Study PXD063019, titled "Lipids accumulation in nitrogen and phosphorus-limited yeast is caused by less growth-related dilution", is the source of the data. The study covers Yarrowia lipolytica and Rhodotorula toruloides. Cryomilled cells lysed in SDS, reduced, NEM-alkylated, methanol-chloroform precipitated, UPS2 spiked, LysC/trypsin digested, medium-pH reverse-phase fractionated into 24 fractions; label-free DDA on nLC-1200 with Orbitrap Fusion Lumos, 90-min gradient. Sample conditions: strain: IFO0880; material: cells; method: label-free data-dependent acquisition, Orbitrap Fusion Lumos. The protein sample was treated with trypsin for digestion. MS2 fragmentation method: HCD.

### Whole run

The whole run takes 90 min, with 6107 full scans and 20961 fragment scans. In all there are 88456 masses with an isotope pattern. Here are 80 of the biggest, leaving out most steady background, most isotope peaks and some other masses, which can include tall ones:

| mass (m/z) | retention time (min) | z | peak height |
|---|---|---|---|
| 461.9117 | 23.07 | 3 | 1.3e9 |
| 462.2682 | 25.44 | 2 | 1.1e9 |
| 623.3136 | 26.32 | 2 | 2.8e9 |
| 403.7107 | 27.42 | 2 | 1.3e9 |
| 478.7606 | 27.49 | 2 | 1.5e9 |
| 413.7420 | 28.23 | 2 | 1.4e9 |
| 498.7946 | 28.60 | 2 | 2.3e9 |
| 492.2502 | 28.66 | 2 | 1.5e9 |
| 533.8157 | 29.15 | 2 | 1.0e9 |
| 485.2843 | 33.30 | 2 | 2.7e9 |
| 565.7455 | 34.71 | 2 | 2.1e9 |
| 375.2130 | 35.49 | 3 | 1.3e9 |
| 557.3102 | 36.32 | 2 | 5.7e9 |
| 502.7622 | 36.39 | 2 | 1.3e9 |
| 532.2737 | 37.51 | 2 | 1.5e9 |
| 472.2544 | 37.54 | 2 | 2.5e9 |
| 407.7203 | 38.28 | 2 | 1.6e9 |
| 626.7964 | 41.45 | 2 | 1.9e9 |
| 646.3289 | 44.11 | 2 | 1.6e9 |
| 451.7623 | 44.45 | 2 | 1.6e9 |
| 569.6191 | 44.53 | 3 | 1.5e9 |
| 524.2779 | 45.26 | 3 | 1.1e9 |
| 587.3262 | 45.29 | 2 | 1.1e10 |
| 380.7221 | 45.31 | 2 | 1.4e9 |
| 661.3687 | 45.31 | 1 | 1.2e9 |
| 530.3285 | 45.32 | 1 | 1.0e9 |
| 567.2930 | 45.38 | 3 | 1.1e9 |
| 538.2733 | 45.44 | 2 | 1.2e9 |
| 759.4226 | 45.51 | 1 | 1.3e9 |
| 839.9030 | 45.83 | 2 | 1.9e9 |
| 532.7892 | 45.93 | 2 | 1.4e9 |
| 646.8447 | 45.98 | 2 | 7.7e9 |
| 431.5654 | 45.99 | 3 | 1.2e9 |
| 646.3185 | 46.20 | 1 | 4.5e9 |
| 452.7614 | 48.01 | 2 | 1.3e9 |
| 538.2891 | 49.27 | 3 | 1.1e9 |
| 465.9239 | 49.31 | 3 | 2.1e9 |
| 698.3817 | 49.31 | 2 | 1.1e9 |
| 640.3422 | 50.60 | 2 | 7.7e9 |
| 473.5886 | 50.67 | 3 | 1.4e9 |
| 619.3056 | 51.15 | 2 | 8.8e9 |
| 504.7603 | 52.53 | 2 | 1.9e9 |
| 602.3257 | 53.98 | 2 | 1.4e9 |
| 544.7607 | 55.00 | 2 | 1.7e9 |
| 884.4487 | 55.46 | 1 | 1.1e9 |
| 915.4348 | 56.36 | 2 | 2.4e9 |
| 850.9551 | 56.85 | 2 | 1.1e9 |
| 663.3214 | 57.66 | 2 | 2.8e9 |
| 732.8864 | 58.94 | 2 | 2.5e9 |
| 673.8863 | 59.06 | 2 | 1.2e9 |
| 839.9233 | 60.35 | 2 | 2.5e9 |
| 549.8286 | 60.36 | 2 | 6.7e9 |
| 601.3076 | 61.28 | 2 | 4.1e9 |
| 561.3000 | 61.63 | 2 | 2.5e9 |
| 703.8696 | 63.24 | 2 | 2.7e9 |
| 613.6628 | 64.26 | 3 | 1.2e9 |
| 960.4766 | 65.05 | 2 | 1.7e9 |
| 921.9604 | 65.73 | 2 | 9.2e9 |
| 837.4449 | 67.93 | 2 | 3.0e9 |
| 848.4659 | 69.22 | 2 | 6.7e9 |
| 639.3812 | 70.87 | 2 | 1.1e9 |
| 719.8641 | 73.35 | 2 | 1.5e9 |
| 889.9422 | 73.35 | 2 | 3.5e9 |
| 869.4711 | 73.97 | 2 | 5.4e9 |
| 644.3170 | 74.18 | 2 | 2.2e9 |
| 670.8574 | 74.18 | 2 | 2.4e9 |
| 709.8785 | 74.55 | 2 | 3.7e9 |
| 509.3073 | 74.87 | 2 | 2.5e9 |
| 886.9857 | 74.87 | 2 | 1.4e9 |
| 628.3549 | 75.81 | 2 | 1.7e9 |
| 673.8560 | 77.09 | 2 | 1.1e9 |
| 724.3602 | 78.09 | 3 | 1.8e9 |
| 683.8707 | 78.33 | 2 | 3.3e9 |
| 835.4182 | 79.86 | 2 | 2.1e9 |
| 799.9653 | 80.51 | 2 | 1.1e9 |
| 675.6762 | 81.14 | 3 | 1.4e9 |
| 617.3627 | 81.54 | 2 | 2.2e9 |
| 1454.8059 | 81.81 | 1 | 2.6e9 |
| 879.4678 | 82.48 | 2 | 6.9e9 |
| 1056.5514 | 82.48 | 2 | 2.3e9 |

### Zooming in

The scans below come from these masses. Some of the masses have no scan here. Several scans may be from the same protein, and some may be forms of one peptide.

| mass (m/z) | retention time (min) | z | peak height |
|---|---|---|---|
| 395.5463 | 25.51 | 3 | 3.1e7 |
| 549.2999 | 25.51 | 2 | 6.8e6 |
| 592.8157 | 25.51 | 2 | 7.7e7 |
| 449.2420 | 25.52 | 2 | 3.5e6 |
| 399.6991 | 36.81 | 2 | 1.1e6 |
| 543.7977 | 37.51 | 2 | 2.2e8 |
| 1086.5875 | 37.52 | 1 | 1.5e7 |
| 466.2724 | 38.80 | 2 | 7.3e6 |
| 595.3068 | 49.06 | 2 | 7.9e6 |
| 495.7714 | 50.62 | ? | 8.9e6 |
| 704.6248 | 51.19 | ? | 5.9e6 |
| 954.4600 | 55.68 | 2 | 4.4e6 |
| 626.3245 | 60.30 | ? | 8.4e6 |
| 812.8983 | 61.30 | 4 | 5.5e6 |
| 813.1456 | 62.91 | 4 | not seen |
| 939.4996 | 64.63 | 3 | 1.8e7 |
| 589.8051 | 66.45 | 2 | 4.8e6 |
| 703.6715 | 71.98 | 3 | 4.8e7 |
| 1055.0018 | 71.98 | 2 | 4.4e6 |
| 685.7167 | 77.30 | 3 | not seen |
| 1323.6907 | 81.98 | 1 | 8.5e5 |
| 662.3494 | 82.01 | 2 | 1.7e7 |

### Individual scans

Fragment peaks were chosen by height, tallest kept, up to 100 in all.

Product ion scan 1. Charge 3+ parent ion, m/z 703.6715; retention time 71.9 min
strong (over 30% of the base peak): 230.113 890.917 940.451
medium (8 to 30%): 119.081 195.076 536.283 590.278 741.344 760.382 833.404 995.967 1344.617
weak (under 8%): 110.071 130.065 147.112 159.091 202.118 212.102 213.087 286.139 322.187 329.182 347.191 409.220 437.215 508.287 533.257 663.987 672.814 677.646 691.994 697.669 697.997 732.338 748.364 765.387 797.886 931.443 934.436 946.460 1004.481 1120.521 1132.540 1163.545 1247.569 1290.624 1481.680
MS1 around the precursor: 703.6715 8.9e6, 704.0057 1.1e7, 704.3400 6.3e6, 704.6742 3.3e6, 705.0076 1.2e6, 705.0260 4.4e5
Peaks accounted for: 147.112 [y1 +K]; 347.191 [y3 +AE]; 533.257 [y5 +GE]; 590.278 [y6 +G]; 760.382 [y8 +GL]; 946.460 [y9 +W]; 1132.540 [y10 +W]; 1247.569 [y11 +D]; 1344.617 [y12 +P]; 672.814 [y12^2]; 1481.680 [y13 +H]; 741.344 [y13^2]; 797.886 [y14^2 +L]; 833.404 [y15^2 +A]; 890.917 [y16^2 +D]; 940.451 [y17^2 +V]; 1004.481 [y18^2 +Q]; 230.113 [b2 +TQ]; 329.182 [b3 +V]; 765.387 [b7]; 1163.545 [b10 +PDW]; 732.338 [y13-H2O^2]; 931.443 [y17-H2O^2]; 995.967 [y18-NH3^2]; 212.102 [b2-H2O]; 213.087 [b2-NH3]; 748.364 [b7-NH3]; 202.118 [a2]; 697.669 [precursor-H2O^3]; 697.997 [precursor-NH3^3]; 286.139 [int. VDA]; 322.187 [int. ALH]; 437.215 [int. DALH]; 110.071 [imm. H]; 159.091 [imm. W]
Interpretation: TQVDALHPDWWGLGGEAEK
Probability: 99%
From: Mitochondrial outer membrane transport complex Sam37/metaxin N-terminal domain-containing protein (FGENESH: predicted gene_7.91, A0A0K3CH45)

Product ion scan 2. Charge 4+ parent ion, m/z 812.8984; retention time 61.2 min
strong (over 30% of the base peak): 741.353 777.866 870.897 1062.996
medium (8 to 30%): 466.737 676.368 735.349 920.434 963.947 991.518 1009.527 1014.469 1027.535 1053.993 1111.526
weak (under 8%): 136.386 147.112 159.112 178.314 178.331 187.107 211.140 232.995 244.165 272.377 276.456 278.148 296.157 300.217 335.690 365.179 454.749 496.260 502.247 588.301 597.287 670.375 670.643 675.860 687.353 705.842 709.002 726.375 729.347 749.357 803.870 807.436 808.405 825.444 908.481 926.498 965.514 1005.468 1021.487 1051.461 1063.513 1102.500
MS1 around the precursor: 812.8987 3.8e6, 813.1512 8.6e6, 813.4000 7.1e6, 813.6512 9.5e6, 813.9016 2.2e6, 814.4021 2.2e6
Peaks accounted for: 670.375 [y6]; 335.690 [y6^2]; 466.737 [y8^2 +FD]; 705.842 [y12^2]; 749.357 [y13^2 +S]; 777.866 [y14^2 +G]; 870.897 [y16^2 +DA]; 920.434 [y17^2 +V]; 963.947 [y18^2 +S]; 1014.469 [y19^2 +T]; 1062.996 [y20^2 +P]; 709.002 [y20^3]; 1111.526 [y21^2 +P]; 741.353 [y21^3]; 1021.487 [y29^3]; 187.107 [b2 +SV]; 726.375 [b7]; 825.444 [b8 +V]; 926.498 [b9 +T]; 1027.535 [b10 +T]; 1005.468 [y19-H2O^2]; 1053.993 [y20-H2O^2]; 807.436 [b8-H2O]; 908.481 [b9-H2O]; 454.749 [b9-H2O^2]; 1009.527 [b10-H2O]; 159.112 [a2]; 597.287 [int. PPTSVD]
Interpretation: SVTSLHTVTTPPTSVDAGSSYIDFDRPANGR
Probability: 99%
From: MIT domain-containing protein (FGENESH: predicted gene_4.7, A0A0K3CCV5)

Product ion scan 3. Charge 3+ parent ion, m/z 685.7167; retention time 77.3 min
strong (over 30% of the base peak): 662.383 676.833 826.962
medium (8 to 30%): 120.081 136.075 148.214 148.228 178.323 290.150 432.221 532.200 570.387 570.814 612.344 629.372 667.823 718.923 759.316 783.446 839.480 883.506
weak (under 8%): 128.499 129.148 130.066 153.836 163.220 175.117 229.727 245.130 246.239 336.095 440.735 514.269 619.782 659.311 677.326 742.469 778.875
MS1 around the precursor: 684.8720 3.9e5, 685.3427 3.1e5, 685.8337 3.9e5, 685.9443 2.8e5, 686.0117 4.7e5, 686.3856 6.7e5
Peaks accounted for: 175.117 [y1 +R]; 662.383 [y12^2]; 718.923 [y13^2 +I]; 783.446 [y14^2 +E]; 826.962 [y15^2 +S]; 883.506 [y16^2 +I]; 290.150 [b3 +AAF]; 120.081 [imm. F]; 136.075 [imm. Y]
Interpretation: AAFISEIPSVRPYLPPAAR
Probability: 90%
From: Putative cytoplasm protein (FGENESH: predicted gene_5.238, A0A0K3CE33)

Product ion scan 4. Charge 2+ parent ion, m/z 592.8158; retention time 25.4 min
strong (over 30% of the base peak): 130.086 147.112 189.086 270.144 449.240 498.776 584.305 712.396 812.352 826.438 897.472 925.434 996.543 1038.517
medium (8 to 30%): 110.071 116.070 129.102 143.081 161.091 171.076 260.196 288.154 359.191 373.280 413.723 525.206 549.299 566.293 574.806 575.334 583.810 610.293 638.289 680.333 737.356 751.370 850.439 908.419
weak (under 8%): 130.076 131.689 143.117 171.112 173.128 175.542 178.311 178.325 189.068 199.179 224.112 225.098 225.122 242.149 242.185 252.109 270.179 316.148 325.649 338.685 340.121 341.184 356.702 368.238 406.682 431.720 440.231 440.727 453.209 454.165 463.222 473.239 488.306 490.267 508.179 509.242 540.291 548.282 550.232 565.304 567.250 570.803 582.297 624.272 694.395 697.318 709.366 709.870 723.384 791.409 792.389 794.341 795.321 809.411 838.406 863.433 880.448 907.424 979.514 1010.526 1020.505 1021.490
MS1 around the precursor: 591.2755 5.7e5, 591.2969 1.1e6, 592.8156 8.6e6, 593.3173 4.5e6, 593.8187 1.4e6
Peaks accounted for: 147.112 [y1 +K]; 260.196 [y2 +I]; 373.280 [y3 +L]; 488.306 [y4 +D]; 575.334 [y5 +S]; 712.396 [y6 +H]; 356.702 [y6^2]; 826.438 [y7 +N]; 413.723 [y7^2]; 897.472 [y8 +A]; 449.240 [y8^2]; 996.543 [y9 +V]; 498.776 [y9^2]; 549.299 [y10^2 +T]; 189.086 [b2 +ST]; 288.154 [b3 +V]; 359.191 [b4 +A]; 473.239 [b5 +N]; 610.293 [b6 +H]; 697.318 [b7 +S]; 812.352 [b8 +D]; 406.682 [b8^2]; 925.434 [b9 +L]; 463.222 [b9^2]; 1038.517 [b10 +I]; 129.102 [y1-H2O]; 130.086 [y1-NH3]; 242.185 [y2-H2O]; 809.411 [y7-NH3]; 880.448 [y8-NH3]; 440.231 [y8-H2O^2]; 440.727 [y8-NH3^2]; 979.514 [y9-NH3]; 490.267 [y9-NH3^2]; 540.291 [y10-H2O^2]; 171.076 [b2-H2O]; 270.144 [b3-H2O]; 341.184 [b4-H2O]; 794.341 [b8-H2O]; 795.321 [b8-NH3]; 907.424 [b9-H2O]; 1020.505 [b10-H2O]; 1021.490 [b10-NH3]; 161.091 [a2]; 582.297 [a6]; 1010.526 [a10]; 583.810 [precursor-H2O^2]; 584.305 [precursor-NH3^2]; 143.117 [int. VA-CO]; 171.112 [int. VA]; 224.112 [int. NH-CO]; 225.098 [int. HS]; 252.109 [int. NH]; 316.148 [int. SDL]; 340.121 [int. HSD]; 453.209 [int. HSDL]; 454.165 [int. NHSD]; 110.071 [imm. H]
Interpretation: STVANHSDLIK
Probability: 99%
From: BY PROTMAP: gi|472583872|gb|EMS21488.1| MFS phosphate transporter [Rhodosporidium toruloides NP11] gi|647403642|emb|CDR49731.1| RHTO0S31e00342g1_1 [Rhodosporidium toruloides] (FGENESH: predicted gene_16.54, A0A0K3CR36)

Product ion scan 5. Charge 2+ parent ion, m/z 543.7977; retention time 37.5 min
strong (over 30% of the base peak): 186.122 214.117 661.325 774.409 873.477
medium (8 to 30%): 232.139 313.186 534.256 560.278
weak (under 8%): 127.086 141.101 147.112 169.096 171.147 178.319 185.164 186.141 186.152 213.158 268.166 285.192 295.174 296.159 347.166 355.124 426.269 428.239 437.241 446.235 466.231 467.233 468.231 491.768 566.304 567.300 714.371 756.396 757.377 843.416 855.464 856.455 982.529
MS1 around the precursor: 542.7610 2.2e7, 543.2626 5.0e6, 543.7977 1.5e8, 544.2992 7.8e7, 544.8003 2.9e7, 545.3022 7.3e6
Peaks accounted for: 232.139 [y2 +GR]; 347.166 [y3 +D]; 446.235 [y4 +V]; 560.278 [y5 +N]; 661.325 [y6 +T]; 774.409 [y7 +I]; 873.477 [y8 +V]; 437.241 [y8^2]; 214.117 [b2 +NV]; 313.186 [b3 +V]; 426.269 [b4 +I]; 756.396 [y7-H2O]; 757.377 [y7-NH3]; 856.455 [y8-NH3]; 428.239 [y8-H2O^2]; 295.174 [b3-H2O]; 296.159 [b3-NH3]; 186.122 [a2]; 285.192 [a3]; 185.164 [int. VI-CO]; 213.158 [int. VI]
Interpretation: NVVITNVDGR
Probability: 99%
From: Nucleolar protein 2 (FGENESH: predicted gene_17.93, A0A0K3CP38)

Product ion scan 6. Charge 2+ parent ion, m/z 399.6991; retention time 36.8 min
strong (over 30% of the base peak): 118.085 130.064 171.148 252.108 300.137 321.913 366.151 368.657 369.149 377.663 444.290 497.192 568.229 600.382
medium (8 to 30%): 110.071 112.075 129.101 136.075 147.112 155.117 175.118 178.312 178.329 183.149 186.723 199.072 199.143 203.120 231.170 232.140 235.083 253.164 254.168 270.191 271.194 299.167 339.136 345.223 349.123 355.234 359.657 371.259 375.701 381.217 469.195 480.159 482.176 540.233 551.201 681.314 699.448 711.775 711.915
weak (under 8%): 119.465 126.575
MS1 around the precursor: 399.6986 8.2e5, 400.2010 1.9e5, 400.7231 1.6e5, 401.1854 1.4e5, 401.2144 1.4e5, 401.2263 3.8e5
Peaks accounted for: 118.085 [y1 +V]; 231.170 [y2 +L]; 252.108 [b2 +NH]; 366.151 [b3 +N]; 497.192 [b4 +M]; 568.229 [b5 +A]; 681.314 [b6 +L]; 235.083 [b2-NH3]; 349.123 [b3-NH3]; 551.201 [b5-NH3]; 469.195 [a4]; 540.233 [a5]; 110.071 [imm. H]
Interpretation: NHNMALV
Probability: 95%
From: ATP phosphoribosyltransferase (AAT19DRAFT_9888, A0A2T0A1B0)

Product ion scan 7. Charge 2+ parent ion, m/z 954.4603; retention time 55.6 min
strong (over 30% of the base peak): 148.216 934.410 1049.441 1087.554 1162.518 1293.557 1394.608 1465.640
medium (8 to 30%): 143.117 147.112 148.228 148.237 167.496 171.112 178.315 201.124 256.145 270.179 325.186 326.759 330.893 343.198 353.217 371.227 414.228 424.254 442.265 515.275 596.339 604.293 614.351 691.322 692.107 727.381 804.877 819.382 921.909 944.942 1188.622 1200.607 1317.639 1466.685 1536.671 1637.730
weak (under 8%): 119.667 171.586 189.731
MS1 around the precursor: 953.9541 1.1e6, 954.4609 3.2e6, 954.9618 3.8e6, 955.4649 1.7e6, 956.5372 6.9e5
Peaks accounted for: 147.112 [y1 +K]; 604.293 [y5]; 691.322 [y6 +S]; 819.382 [y7 +Q]; 934.410 [y8 +D]; 1049.441 [y9 +D]; 1162.518 [y10 +L]; 1293.557 [y11 +M]; 1394.608 [y12 +T]; 1465.640 [y13 +A]; 1536.671 [y14 +A]; 1637.730 [y15 +T]; 171.112 [b2 +AV]; 270.179 [b3 +V]; 371.227 [b4 +T]; 442.265 [b5 +A]; 614.351 [b7 +AT]; 343.198 [y3-H2O]; 353.217 [b4-H2O]; 424.254 [b5-H2O]; 596.339 [b7-H2O]; 727.381 [b8-H2O]; 143.117 [a2]; 944.942 [precursor-H2O^2]; 201.124 [int. VT]
Interpretation: AVVTAATMLDDQSNEDVK via the M+1 peak
Probability: 99%
From: Putative cytoplasm protein (FGENESH: predicted gene_5.238, A0A0K3CE33)

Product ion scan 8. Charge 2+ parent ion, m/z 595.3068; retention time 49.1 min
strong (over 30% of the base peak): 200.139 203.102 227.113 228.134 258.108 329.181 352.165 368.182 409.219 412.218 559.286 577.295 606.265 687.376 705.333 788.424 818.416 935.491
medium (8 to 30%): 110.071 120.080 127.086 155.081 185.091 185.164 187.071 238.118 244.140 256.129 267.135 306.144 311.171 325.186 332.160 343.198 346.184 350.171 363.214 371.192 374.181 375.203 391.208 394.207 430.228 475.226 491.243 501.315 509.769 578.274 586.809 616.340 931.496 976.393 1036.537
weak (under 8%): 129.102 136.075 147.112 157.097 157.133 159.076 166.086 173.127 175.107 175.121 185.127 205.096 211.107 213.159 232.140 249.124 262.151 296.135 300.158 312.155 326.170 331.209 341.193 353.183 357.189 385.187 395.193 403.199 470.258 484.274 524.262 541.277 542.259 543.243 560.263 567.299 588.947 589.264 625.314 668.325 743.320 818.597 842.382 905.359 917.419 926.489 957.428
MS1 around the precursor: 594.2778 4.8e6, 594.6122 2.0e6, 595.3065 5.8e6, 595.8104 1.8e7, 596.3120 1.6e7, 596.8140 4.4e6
Peaks accounted for: -
Interpretation: no peptide assigned
Several fragments fit a peptide of similar m/z: GPTFTADAVVGR, charge 2, m/z 595.81; its peaks: 155.081 [b2]; 175.121 [y1]; 232.140 [y2]; 256.129 [b3]; 331.209 [y3]; 403.199 [b4]; 501.315 [y5]; 616.340 [y6]; 687.376 [y7]; 788.424 [y8]; 935.491 [y9]; 1036.537 [y10]

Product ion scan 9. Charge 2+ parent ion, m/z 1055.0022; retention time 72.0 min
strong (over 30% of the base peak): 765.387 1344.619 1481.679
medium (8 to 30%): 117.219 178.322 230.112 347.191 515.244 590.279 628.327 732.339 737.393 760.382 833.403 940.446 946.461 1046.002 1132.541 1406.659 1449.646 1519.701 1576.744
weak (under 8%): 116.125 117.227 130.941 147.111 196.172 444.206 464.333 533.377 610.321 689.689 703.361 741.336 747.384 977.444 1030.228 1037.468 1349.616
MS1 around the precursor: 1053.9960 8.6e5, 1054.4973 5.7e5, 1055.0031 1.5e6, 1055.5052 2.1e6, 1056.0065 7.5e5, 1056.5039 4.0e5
The same neutral mass as scan 1, at another charge and at about the same time. The peaks in common include that scan's y8, y9, y10, y12, y13, y13^2, y15^2 and y17^2.
Peaks accounted for: 147.111 [y1 +K]; 347.191 [y3 +AE]; 590.279 [y6 +GGE]; 703.361 [y7 +L]; 760.382 [y8 +G]; 946.461 [y9 +W]; 1132.541 [y10 +W]; 1344.619 [y12 +PD]; 1481.679 [y13 +H]; 741.336 [y13^2]; 833.403 [y15^2 +AL]; 940.446 [y17^2 +VD]; 230.112 [b2 +TQ]; 444.206 [b4 +VD]; 515.244 [b5 +A]; 628.327 [b6 +L]; 765.387 [b7 +H]; 1349.616 [b11]; 1406.659 [b12 +G]; 1576.744 [b14 +LG]; 732.339 [y13-H2O^2]; 610.321 [b6-H2O]; 747.384 [b7-H2O]; 737.393 [a7]; 1046.002 [precursor-H2O^2]
Interpretation: TQVDALHPDWWGLGGEAEK
Probability: 99%
From: Mitochondrial outer membrane transport complex Sam37/metaxin N-terminal domain-containing protein (FGENESH: predicted gene_7.91, A0A0K3CH45)

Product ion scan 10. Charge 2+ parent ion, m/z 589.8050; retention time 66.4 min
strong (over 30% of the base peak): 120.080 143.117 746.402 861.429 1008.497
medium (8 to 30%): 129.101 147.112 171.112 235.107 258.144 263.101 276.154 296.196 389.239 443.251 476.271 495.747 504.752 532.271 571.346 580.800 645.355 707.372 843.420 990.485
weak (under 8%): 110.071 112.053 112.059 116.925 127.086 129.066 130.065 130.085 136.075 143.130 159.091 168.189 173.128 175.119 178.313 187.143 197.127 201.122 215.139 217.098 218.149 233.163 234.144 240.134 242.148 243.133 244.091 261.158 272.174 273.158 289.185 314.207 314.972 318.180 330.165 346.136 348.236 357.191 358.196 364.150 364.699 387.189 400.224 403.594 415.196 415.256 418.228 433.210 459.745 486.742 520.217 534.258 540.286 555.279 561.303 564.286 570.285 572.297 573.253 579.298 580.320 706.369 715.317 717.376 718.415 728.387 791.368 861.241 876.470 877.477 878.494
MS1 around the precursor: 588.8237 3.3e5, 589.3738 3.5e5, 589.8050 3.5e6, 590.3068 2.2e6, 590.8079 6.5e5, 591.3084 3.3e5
Peaks accounted for: 147.112 [y1 +K]; 218.149 [y2 +A]; 289.185 [y3 +A]; 418.228 [y4 +E]; 532.271 [y5 +N]; 645.355 [y6 +L]; 746.402 [y7 +T]; 861.429 [y8 +D]; 1008.497 [y9 +F]; 504.752 [y9^2]; 171.112 [b2 +GI]; 318.180 [b3 +F]; 433.210 [b4 +D]; 534.258 [b5 +T]; 129.101 [y1-H2O]; 130.085 [y1-NH3]; 201.122 [y2-NH3]; 728.387 [y7-H2O]; 364.699 [y7-H2O^2]; 843.420 [y8-H2O]; 990.485 [y9-H2O]; 495.747 [y9-H2O^2]; 415.196 [b4-H2O]; 143.117 [a2]; 580.800 [precursor-H2O^2]; 187.143 [int. TL-CO]; 197.127 [int. TL-H2O]; 215.139 [int. TL]; 233.163 [int. IF-CO]; 235.107 [int. FD-CO]; 244.091 [int. NE]; 261.158 [int. IF]; 263.101 [int. FD]; 330.165 [int. DTL]; 346.136 [int. FDT-H2O]; 364.150 [int. FDT]; 120.080 [imm. F]
Interpretation: GIFDTLNEAAK
Probability: 99%
From: Uncharacterized protein (AAT19DRAFT_9628, A0A2T0A2Q1)

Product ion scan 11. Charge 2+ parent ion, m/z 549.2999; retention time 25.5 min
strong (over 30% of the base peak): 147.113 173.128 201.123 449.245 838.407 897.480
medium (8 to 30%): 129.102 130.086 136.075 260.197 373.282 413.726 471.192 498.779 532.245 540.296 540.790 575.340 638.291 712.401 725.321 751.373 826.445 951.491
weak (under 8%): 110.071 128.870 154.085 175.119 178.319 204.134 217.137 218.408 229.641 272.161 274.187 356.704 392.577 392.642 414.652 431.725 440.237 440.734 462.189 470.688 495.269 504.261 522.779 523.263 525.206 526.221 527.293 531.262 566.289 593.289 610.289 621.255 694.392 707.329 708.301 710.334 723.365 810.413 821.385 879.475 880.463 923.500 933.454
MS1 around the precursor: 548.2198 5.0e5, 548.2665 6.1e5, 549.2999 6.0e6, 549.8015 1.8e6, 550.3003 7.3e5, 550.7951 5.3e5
Relative to scan 4, this peptide measures about 87.03 Da lighter. The two peak together, so the shorter may have broken off the longer in the ion source. Recurring here: that scan's y5, y6, y6^2, y7, y7^2, y8, y8^2 and y9^2. Moved by the same mass: that scan's b3 to 201.123 (b2 here), b4 to 272.161 (b3 here), b6 to 523.263 (b5 here), b7 to 610.289 (b6 here), b8 to 725.321 (b7 here).
Peaks accounted for: 147.113 [y1 +K]; 260.197 [y2 +I]; 373.282 [y3 +L]; 575.340 [y5 +SD]; 712.401 [y6 +H]; 356.704 [y6^2]; 826.445 [y7 +N]; 413.726 [y7^2]; 897.480 [y8 +A]; 449.245 [y8^2]; 498.779 [y9^2 +V]; 201.123 [b2 +TV]; 272.161 [b3 +A]; 523.263 [b5 +NH]; 610.289 [b6 +S]; 725.321 [b7 +D]; 838.407 [b8 +L]; 951.491 [b9 +I]; 129.102 [y1-H2O]; 130.086 [y1-NH3]; 694.392 [y6-H2O]; 879.475 [y8-H2O]; 880.463 [y8-NH3]; 440.237 [y8-H2O^2]; 440.734 [y8-NH3^2]; 708.301 [b7-NH3]; 821.385 [b8-NH3]; 173.128 [a2]; 495.269 [a5]; 810.413 [a8]; 923.500 [a9]; 540.296 [precursor-H2O^2]; 540.790 [precursor-NH3^2]; 110.071 [imm. H]
Interpretation: TVANHSDLIK
Probability: 99%
From: BY PROTMAP: gi|472583872|gb|EMS21488.1| MFS phosphate transporter [Rhodosporidium toruloides NP11] gi|647403642|emb|CDR49731.1| RHTO0S31e00342g1_1 [Rhodosporidium toruloides] (FGENESH: predicted gene_16.54, A0A0K3CR36)

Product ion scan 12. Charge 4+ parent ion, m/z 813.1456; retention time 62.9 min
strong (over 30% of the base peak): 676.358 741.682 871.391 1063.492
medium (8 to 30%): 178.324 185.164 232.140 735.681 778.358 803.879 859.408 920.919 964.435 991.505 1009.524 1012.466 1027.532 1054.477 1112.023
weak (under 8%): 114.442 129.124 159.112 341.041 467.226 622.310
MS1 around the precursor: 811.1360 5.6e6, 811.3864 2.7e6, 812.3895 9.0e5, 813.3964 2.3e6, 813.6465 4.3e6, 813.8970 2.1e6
Relative to scan 2, this peptide measures about 0.99 Da heavier. Shared peaks include scan 2's b10. Moved by the same mass, divided by the ion's charge: that scan's y8^2 to 467.226, y14^2 to 778.358, y16^2 to 871.391, y17^2 to 920.919, y18^2 to 964.435.
Peaks accounted for: 232.140 [y2 +GR]; 467.226 [y8^2]; 778.358 [y14^2]; 871.391 [y16^2 +DA]; 920.919 [y17^2 +V]; 964.435 [y18^2 +S]; 1063.492 [y20^2 +PT]; 1112.023 [y21^2 +P]; 741.682 [y21^3]; 1027.532 [b10]; 1054.477 [y20-H2O^2]; 1009.524 [b10-H2O]; 159.112 [a2]
Interpretation: SVTSLHTVTTPPTSVDAGSSYIDFDRPAN(+0.98)GR
Probability: 85%
From: MIT domain-containing protein (FGENESH: predicted gene_4.7, A0A0K3CCV5)

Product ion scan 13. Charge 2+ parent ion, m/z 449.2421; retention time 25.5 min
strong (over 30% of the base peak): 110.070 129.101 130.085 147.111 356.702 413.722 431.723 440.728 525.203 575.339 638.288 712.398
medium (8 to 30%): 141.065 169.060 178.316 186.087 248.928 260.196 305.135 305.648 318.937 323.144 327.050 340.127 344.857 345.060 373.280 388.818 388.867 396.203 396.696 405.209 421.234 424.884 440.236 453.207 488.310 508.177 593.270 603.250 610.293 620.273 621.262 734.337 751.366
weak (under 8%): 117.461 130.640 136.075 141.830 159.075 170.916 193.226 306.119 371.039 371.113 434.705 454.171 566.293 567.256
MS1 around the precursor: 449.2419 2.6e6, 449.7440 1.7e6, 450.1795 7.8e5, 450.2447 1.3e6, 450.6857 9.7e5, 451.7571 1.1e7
Against scan 11, the neutral mass is about 200.12 Da lighter. The two peak together, so the shorter may have broken off the longer in the ion source. Recurring here: that scan's y1, y2, y3, y5, y6, y6^2 and y7^2. Shifted by that mass: scan 11's b5 to 323.144 (b3 here), b7 to 525.203 (b5 here), b8 to 638.288 (b6 here), b9 to 751.366 (b7 here).
Peaks accounted for: 147.111 [y1 +K]; 260.196 [y2 +I]; 373.280 [y3 +L]; 488.310 [y4 +D]; 575.339 [y5 +S]; 712.398 [y6 +H]; 356.702 [y6^2]; 413.722 [y7^2 +N]; 186.087 [b2 +AN]; 323.144 [b3 +H]; 525.203 [b5 +SD]; 638.288 [b6 +L]; 751.366 [b7 +I]; 129.101 [y1-H2O]; 130.085 [y1-NH3]; 405.209 [y7-NH3^2]; 169.060 [b2-NH3]; 305.135 [b3-H2O]; 306.119 [b3-NH3]; 508.177 [b5-NH3]; 620.273 [b6-H2O]; 621.262 [b6-NH3]; 734.337 [b7-NH3]; 610.293 [a6]; 440.236 [precursor-H2O^2]; 440.728 [precursor-NH3^2]; 340.127 [int. HSD]; 453.207 [int. HSDL]; 110.070 [imm. H]
Interpretation: ANHSDLIK
Probability: 99%
From: BY PROTMAP: gi|472583872|gb|EMS21488.1| MFS phosphate transporter [Rhodosporidium toruloides NP11] gi|647403642|emb|CDR49731.1| RHTO0S31e00342g1_1 [Rhodosporidium toruloides] (FGENESH: predicted gene_16.54, A0A0K3CR36)

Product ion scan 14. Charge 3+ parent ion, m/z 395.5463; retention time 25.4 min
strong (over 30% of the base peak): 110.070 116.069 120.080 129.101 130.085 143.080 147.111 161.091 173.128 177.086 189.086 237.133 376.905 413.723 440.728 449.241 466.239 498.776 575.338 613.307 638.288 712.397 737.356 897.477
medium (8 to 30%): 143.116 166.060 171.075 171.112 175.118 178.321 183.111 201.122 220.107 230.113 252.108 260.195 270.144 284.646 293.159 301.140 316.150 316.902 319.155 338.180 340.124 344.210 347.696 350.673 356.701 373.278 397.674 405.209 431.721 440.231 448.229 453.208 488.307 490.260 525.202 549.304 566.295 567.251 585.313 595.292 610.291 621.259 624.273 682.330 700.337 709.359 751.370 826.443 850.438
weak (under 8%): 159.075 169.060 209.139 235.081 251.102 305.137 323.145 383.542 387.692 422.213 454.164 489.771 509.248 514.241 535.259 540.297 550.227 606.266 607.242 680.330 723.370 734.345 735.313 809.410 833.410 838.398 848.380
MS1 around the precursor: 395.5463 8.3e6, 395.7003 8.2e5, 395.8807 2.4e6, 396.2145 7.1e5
Same neutral mass as scan 4, in a different charge state and at about the same time. Recurring here: scan 4's y6, y6^2, y7, y7^2, y8, y8^2, y9^2 and y10^2.
Peaks accounted for: 147.111 [y1 +K]; 260.195 [y2 +I]; 373.278 [y3 +L]; 488.307 [y4 +D]; 575.338 [y5 +S]; 712.397 [y6 +H]; 356.701 [y6^2]; 826.443 [y7 +N]; 413.723 [y7^2]; 897.477 [y8 +A]; 449.241 [y8^2]; 498.776 [y9^2 +V]; 549.304 [y10^2 +T]; 189.086 [b2 +ST]; 610.291 [b6]; 129.101 [y1-H2O]; 130.085 [y1-NH3]; 347.696 [y6-H2O^2]; 809.410 [y7-NH3]; 405.209 [y7-NH3^2]; 440.231 [y8-H2O^2]; 440.728 [y8-NH3^2]; 489.771 [y9-H2O^2]; 490.260 [y9-NH3^2]; 540.297 [y10-H2O^2]; 171.075 [b2-H2O]; 270.144 [b3-H2O]; 397.674 [b8-H2O^2]; 161.091 [a2]; 143.116 [int. VA-CO]; 171.112 [int. VA]; 173.128 [int. TV-CO]; 183.111 [int. TV-H2O]; 201.122 [int. TV]; 252.108 [int. NH]; 316.150 [int. SDL]; 323.145 [int. ANH]; 340.124 [int. HSD]; 422.213 [int. VANH]; 453.208 [int. HSDL]; 454.164 [int. NHSD]; 110.070 [imm. H]
Interpretation: STVANHSDLIK
Probability: 99%
From: BY PROTMAP: gi|472583872|gb|EMS21488.1| MFS phosphate transporter [Rhodosporidium toruloides NP11] gi|647403642|emb|CDR49731.1| RHTO0S31e00342g1_1 [Rhodosporidium toruloides] (FGENESH: predicted gene_16.54, A0A0K3CR36)

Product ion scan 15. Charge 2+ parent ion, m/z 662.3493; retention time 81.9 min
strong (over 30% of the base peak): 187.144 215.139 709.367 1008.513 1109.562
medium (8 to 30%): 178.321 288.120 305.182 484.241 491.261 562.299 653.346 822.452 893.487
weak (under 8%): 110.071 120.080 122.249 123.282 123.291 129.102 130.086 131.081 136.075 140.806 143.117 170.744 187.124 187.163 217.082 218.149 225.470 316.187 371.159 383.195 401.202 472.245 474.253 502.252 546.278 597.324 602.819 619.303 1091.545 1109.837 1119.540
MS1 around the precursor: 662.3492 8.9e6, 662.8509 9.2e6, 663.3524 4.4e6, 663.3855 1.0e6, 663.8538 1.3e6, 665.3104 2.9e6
Peaks accounted for: 218.149 [y2 +AK]; 305.182 [y3 +S]; 491.261 [y4 +W]; 562.299 [y5 +A]; 709.367 [y6 +F]; 822.452 [y7 +I]; 893.487 [y8 +A]; 1008.513 [y9 +D]; 1109.562 [y10 +T]; 215.139 [b2 +TL]; 316.187 [b3 +T]; 502.252 [b5 +DA]; 129.102 [y1-H2O]; 130.086 [y1-NH3]; 1091.545 [y10-H2O]; 546.278 [y10-H2O^2]; 602.819 [y11-H2O^2]; 484.241 [b5-H2O]; 597.324 [b6-H2O]; 187.144 [a2]; 474.253 [a5]; 653.346 [precursor-H2O^2]; 217.082 [int. TD]; 288.120 [int. TDA]; 401.202 [int. LTDA]; 120.080 [imm. F]
Interpretation: TLTDAIFAWSAK
Probability: 99%
From: RHTO0S09e07382g1_1 (RHTO0S_09e07382g, A0A061B5A1)

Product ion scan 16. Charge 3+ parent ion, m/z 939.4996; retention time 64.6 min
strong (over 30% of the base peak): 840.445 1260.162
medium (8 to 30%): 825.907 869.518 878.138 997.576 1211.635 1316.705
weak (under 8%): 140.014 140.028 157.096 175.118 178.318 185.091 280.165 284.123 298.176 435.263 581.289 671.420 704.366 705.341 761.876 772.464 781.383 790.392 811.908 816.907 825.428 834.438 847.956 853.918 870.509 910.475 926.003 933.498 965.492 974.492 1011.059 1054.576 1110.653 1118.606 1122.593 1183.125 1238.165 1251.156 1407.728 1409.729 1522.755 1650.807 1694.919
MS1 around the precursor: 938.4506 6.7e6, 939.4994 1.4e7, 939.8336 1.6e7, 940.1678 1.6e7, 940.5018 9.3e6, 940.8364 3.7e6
Peaks accounted for: 175.118 [y1 +R]; 671.420 [y6]; 772.464 [y7 +T]; 869.518 [y8 +P]; 435.263 [y8^2]; 997.576 [y10 +GA]; 1110.653 [y11 +L]; 1694.919 [y17]; 847.956 [y17^2]; 926.003 [y18^2 +R]; 1011.059 [y20^2 +GL]; 1054.576 [y21^2 +S]; 1118.606 [y22^2 +Q]; 1183.125 [y23^2 +E]; 1211.635 [y24^2 +G]; 1260.162 [y25^2 +P]; 840.445 [y25^3]; 1316.705 [y26^2 +L]; 878.138 [y26^3]; 185.091 [b2 +SP]; 298.176 [b3 +L]; 581.289 [b6 +PGE]; 1122.593 [b11]; 1407.728 [b14 +PST]; 704.366 [b14^2]; 853.918 [b17^2 +PSD]; 974.492 [b20^2 +LGA]; 1251.156 [y25-H2O^2]; 280.165 [b3-H2O]; 965.492 [b20-H2O^2]; 157.096 [a2]; 933.498 [precursor-H2O^3]; 284.123 [int. PGE]
Interpretation: SPLPGEQSGLRPSTPSDLGAPTANIVVR
Probability: 99%
From: MIT domain-containing protein (FGENESH: predicted gene_4.7, A0A0K3CCV5)

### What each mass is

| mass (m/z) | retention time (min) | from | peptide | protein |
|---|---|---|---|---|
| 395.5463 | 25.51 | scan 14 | STVANHSDLIK | BY PROTMAP: gi|472583872|gb|EMS21488.1| MFS phosphate transporter [Rhodosporidium toruloides NP11] gi|647403642|emb|CDR49731.1| RHTO0S31e00342g1_1 [Rhodosporidium toruloides] (A0A0K3CR36) |
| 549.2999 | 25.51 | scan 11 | TVANHSDLIK | BY PROTMAP: gi|472583872|gb|EMS21488.1| MFS phosphate transporter [Rhodosporidium toruloides NP11] gi|647403642|emb|CDR49731.1| RHTO0S31e00342g1_1 [Rhodosporidium toruloides] (A0A0K3CR36) |
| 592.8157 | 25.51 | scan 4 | STVANHSDLIK | BY PROTMAP: gi|472583872|gb|EMS21488.1| MFS phosphate transporter [Rhodosporidium toruloides NP11] gi|647403642|emb|CDR49731.1| RHTO0S31e00342g1_1 [Rhodosporidium toruloides] (A0A0K3CR36) |
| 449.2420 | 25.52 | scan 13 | ANHSDLIK | BY PROTMAP: gi|472583872|gb|EMS21488.1| MFS phosphate transporter [Rhodosporidium toruloides NP11] gi|647403642|emb|CDR49731.1| RHTO0S31e00342g1_1 [Rhodosporidium toruloides] (A0A0K3CR36) |
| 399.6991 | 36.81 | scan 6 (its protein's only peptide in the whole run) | NHNMALV | ATP phosphoribosyltransferase (A0A2T0A1B0) (rests on one peptide) |
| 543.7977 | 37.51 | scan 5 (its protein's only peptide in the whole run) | NVVITNVDGR | Nucleolar protein 2 (A0A0K3CP38) (rests on one peptide) |
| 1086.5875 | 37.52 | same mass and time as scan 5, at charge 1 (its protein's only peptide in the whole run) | NVVITNVDGR | Nucleolar protein 2 (A0A0K3CP38) (rests on one peptide) |
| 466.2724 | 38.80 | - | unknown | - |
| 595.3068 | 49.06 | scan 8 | unknown | - |
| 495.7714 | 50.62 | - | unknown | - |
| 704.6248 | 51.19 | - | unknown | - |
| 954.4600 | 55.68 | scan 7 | AVVTAATMLDDQSNEDVK via the M+1 peak | Putative cytoplasm protein (A0A0K3CE33) |
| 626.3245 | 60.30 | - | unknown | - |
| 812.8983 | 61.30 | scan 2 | SVTSLHTVTTPPTSVDAGSSYIDFDRPANGR | MIT domain-containing protein (A0A0K3CCV5) |
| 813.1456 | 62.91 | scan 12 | SVTSLHTVTTPPTSVDAGSSYIDFDRPAN(+0.98)GR | MIT domain-containing protein (A0A0K3CCV5) |
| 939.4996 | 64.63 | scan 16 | SPLPGEQSGLRPSTPSDLGAPTANIVVR | MIT domain-containing protein (A0A0K3CCV5) |
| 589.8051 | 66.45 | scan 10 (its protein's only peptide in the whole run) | GIFDTLNEAAK | Uncharacterized protein (A0A2T0A2Q1) (rests on one peptide) |
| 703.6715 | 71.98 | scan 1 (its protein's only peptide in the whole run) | TQVDALHPDWWGLGGEAEK | Mitochondrial outer membrane transport complex Sam37/metaxin N-terminal domain-containing protein (A0A0K3CH45) (rests on one peptide) |
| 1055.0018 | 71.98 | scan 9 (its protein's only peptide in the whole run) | TQVDALHPDWWGLGGEAEK | Mitochondrial outer membrane transport complex Sam37/metaxin N-terminal domain-containing protein (A0A0K3CH45) (rests on one peptide) |
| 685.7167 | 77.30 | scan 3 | AAFISEIPSVRPYLPPAAR | Putative cytoplasm protein (A0A0K3CE33) |
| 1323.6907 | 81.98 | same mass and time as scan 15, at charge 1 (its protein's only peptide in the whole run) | TLTDAIFAWSAK | RHTO0S09e07382g1_1 (A0A061B5A1) (rests on one peptide) |
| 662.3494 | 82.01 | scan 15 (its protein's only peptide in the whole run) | TLTDAIFAWSAK | RHTO0S09e07382g1_1 (A0A061B5A1) (rests on one peptide) |

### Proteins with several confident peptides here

- Scans 2, 12 and 16: 2 peptides of MIT domain-containing protein (FGENESH: predicted gene_4.7, A0A0K3CCV5). These scans cover residues 406-436 and 739-766 of its 1239 residues.
- Scans 3 and 7: 2 peptides of Putative cytoplasm protein (FGENESH: predicted gene_5.238, A0A0K3CE33). These scans cover residues 537-554 and 577-595 of its 767 residues.
- Scans 4, 11, 13 and 14: 3 peptides of BY PROTMAP: gi|472583872|gb|EMS21488.1| MFS phosphate transporter [Rhodosporidium toruloides NP11] gi|647403642|emb|CDR49731.1| RHTO0S31e00342g1_1 [Rhodosporidium toruloides] (FGENESH: predicted gene_16.54, A0A0K3CR36). These scans cover residues 30-40 of its 668 residues.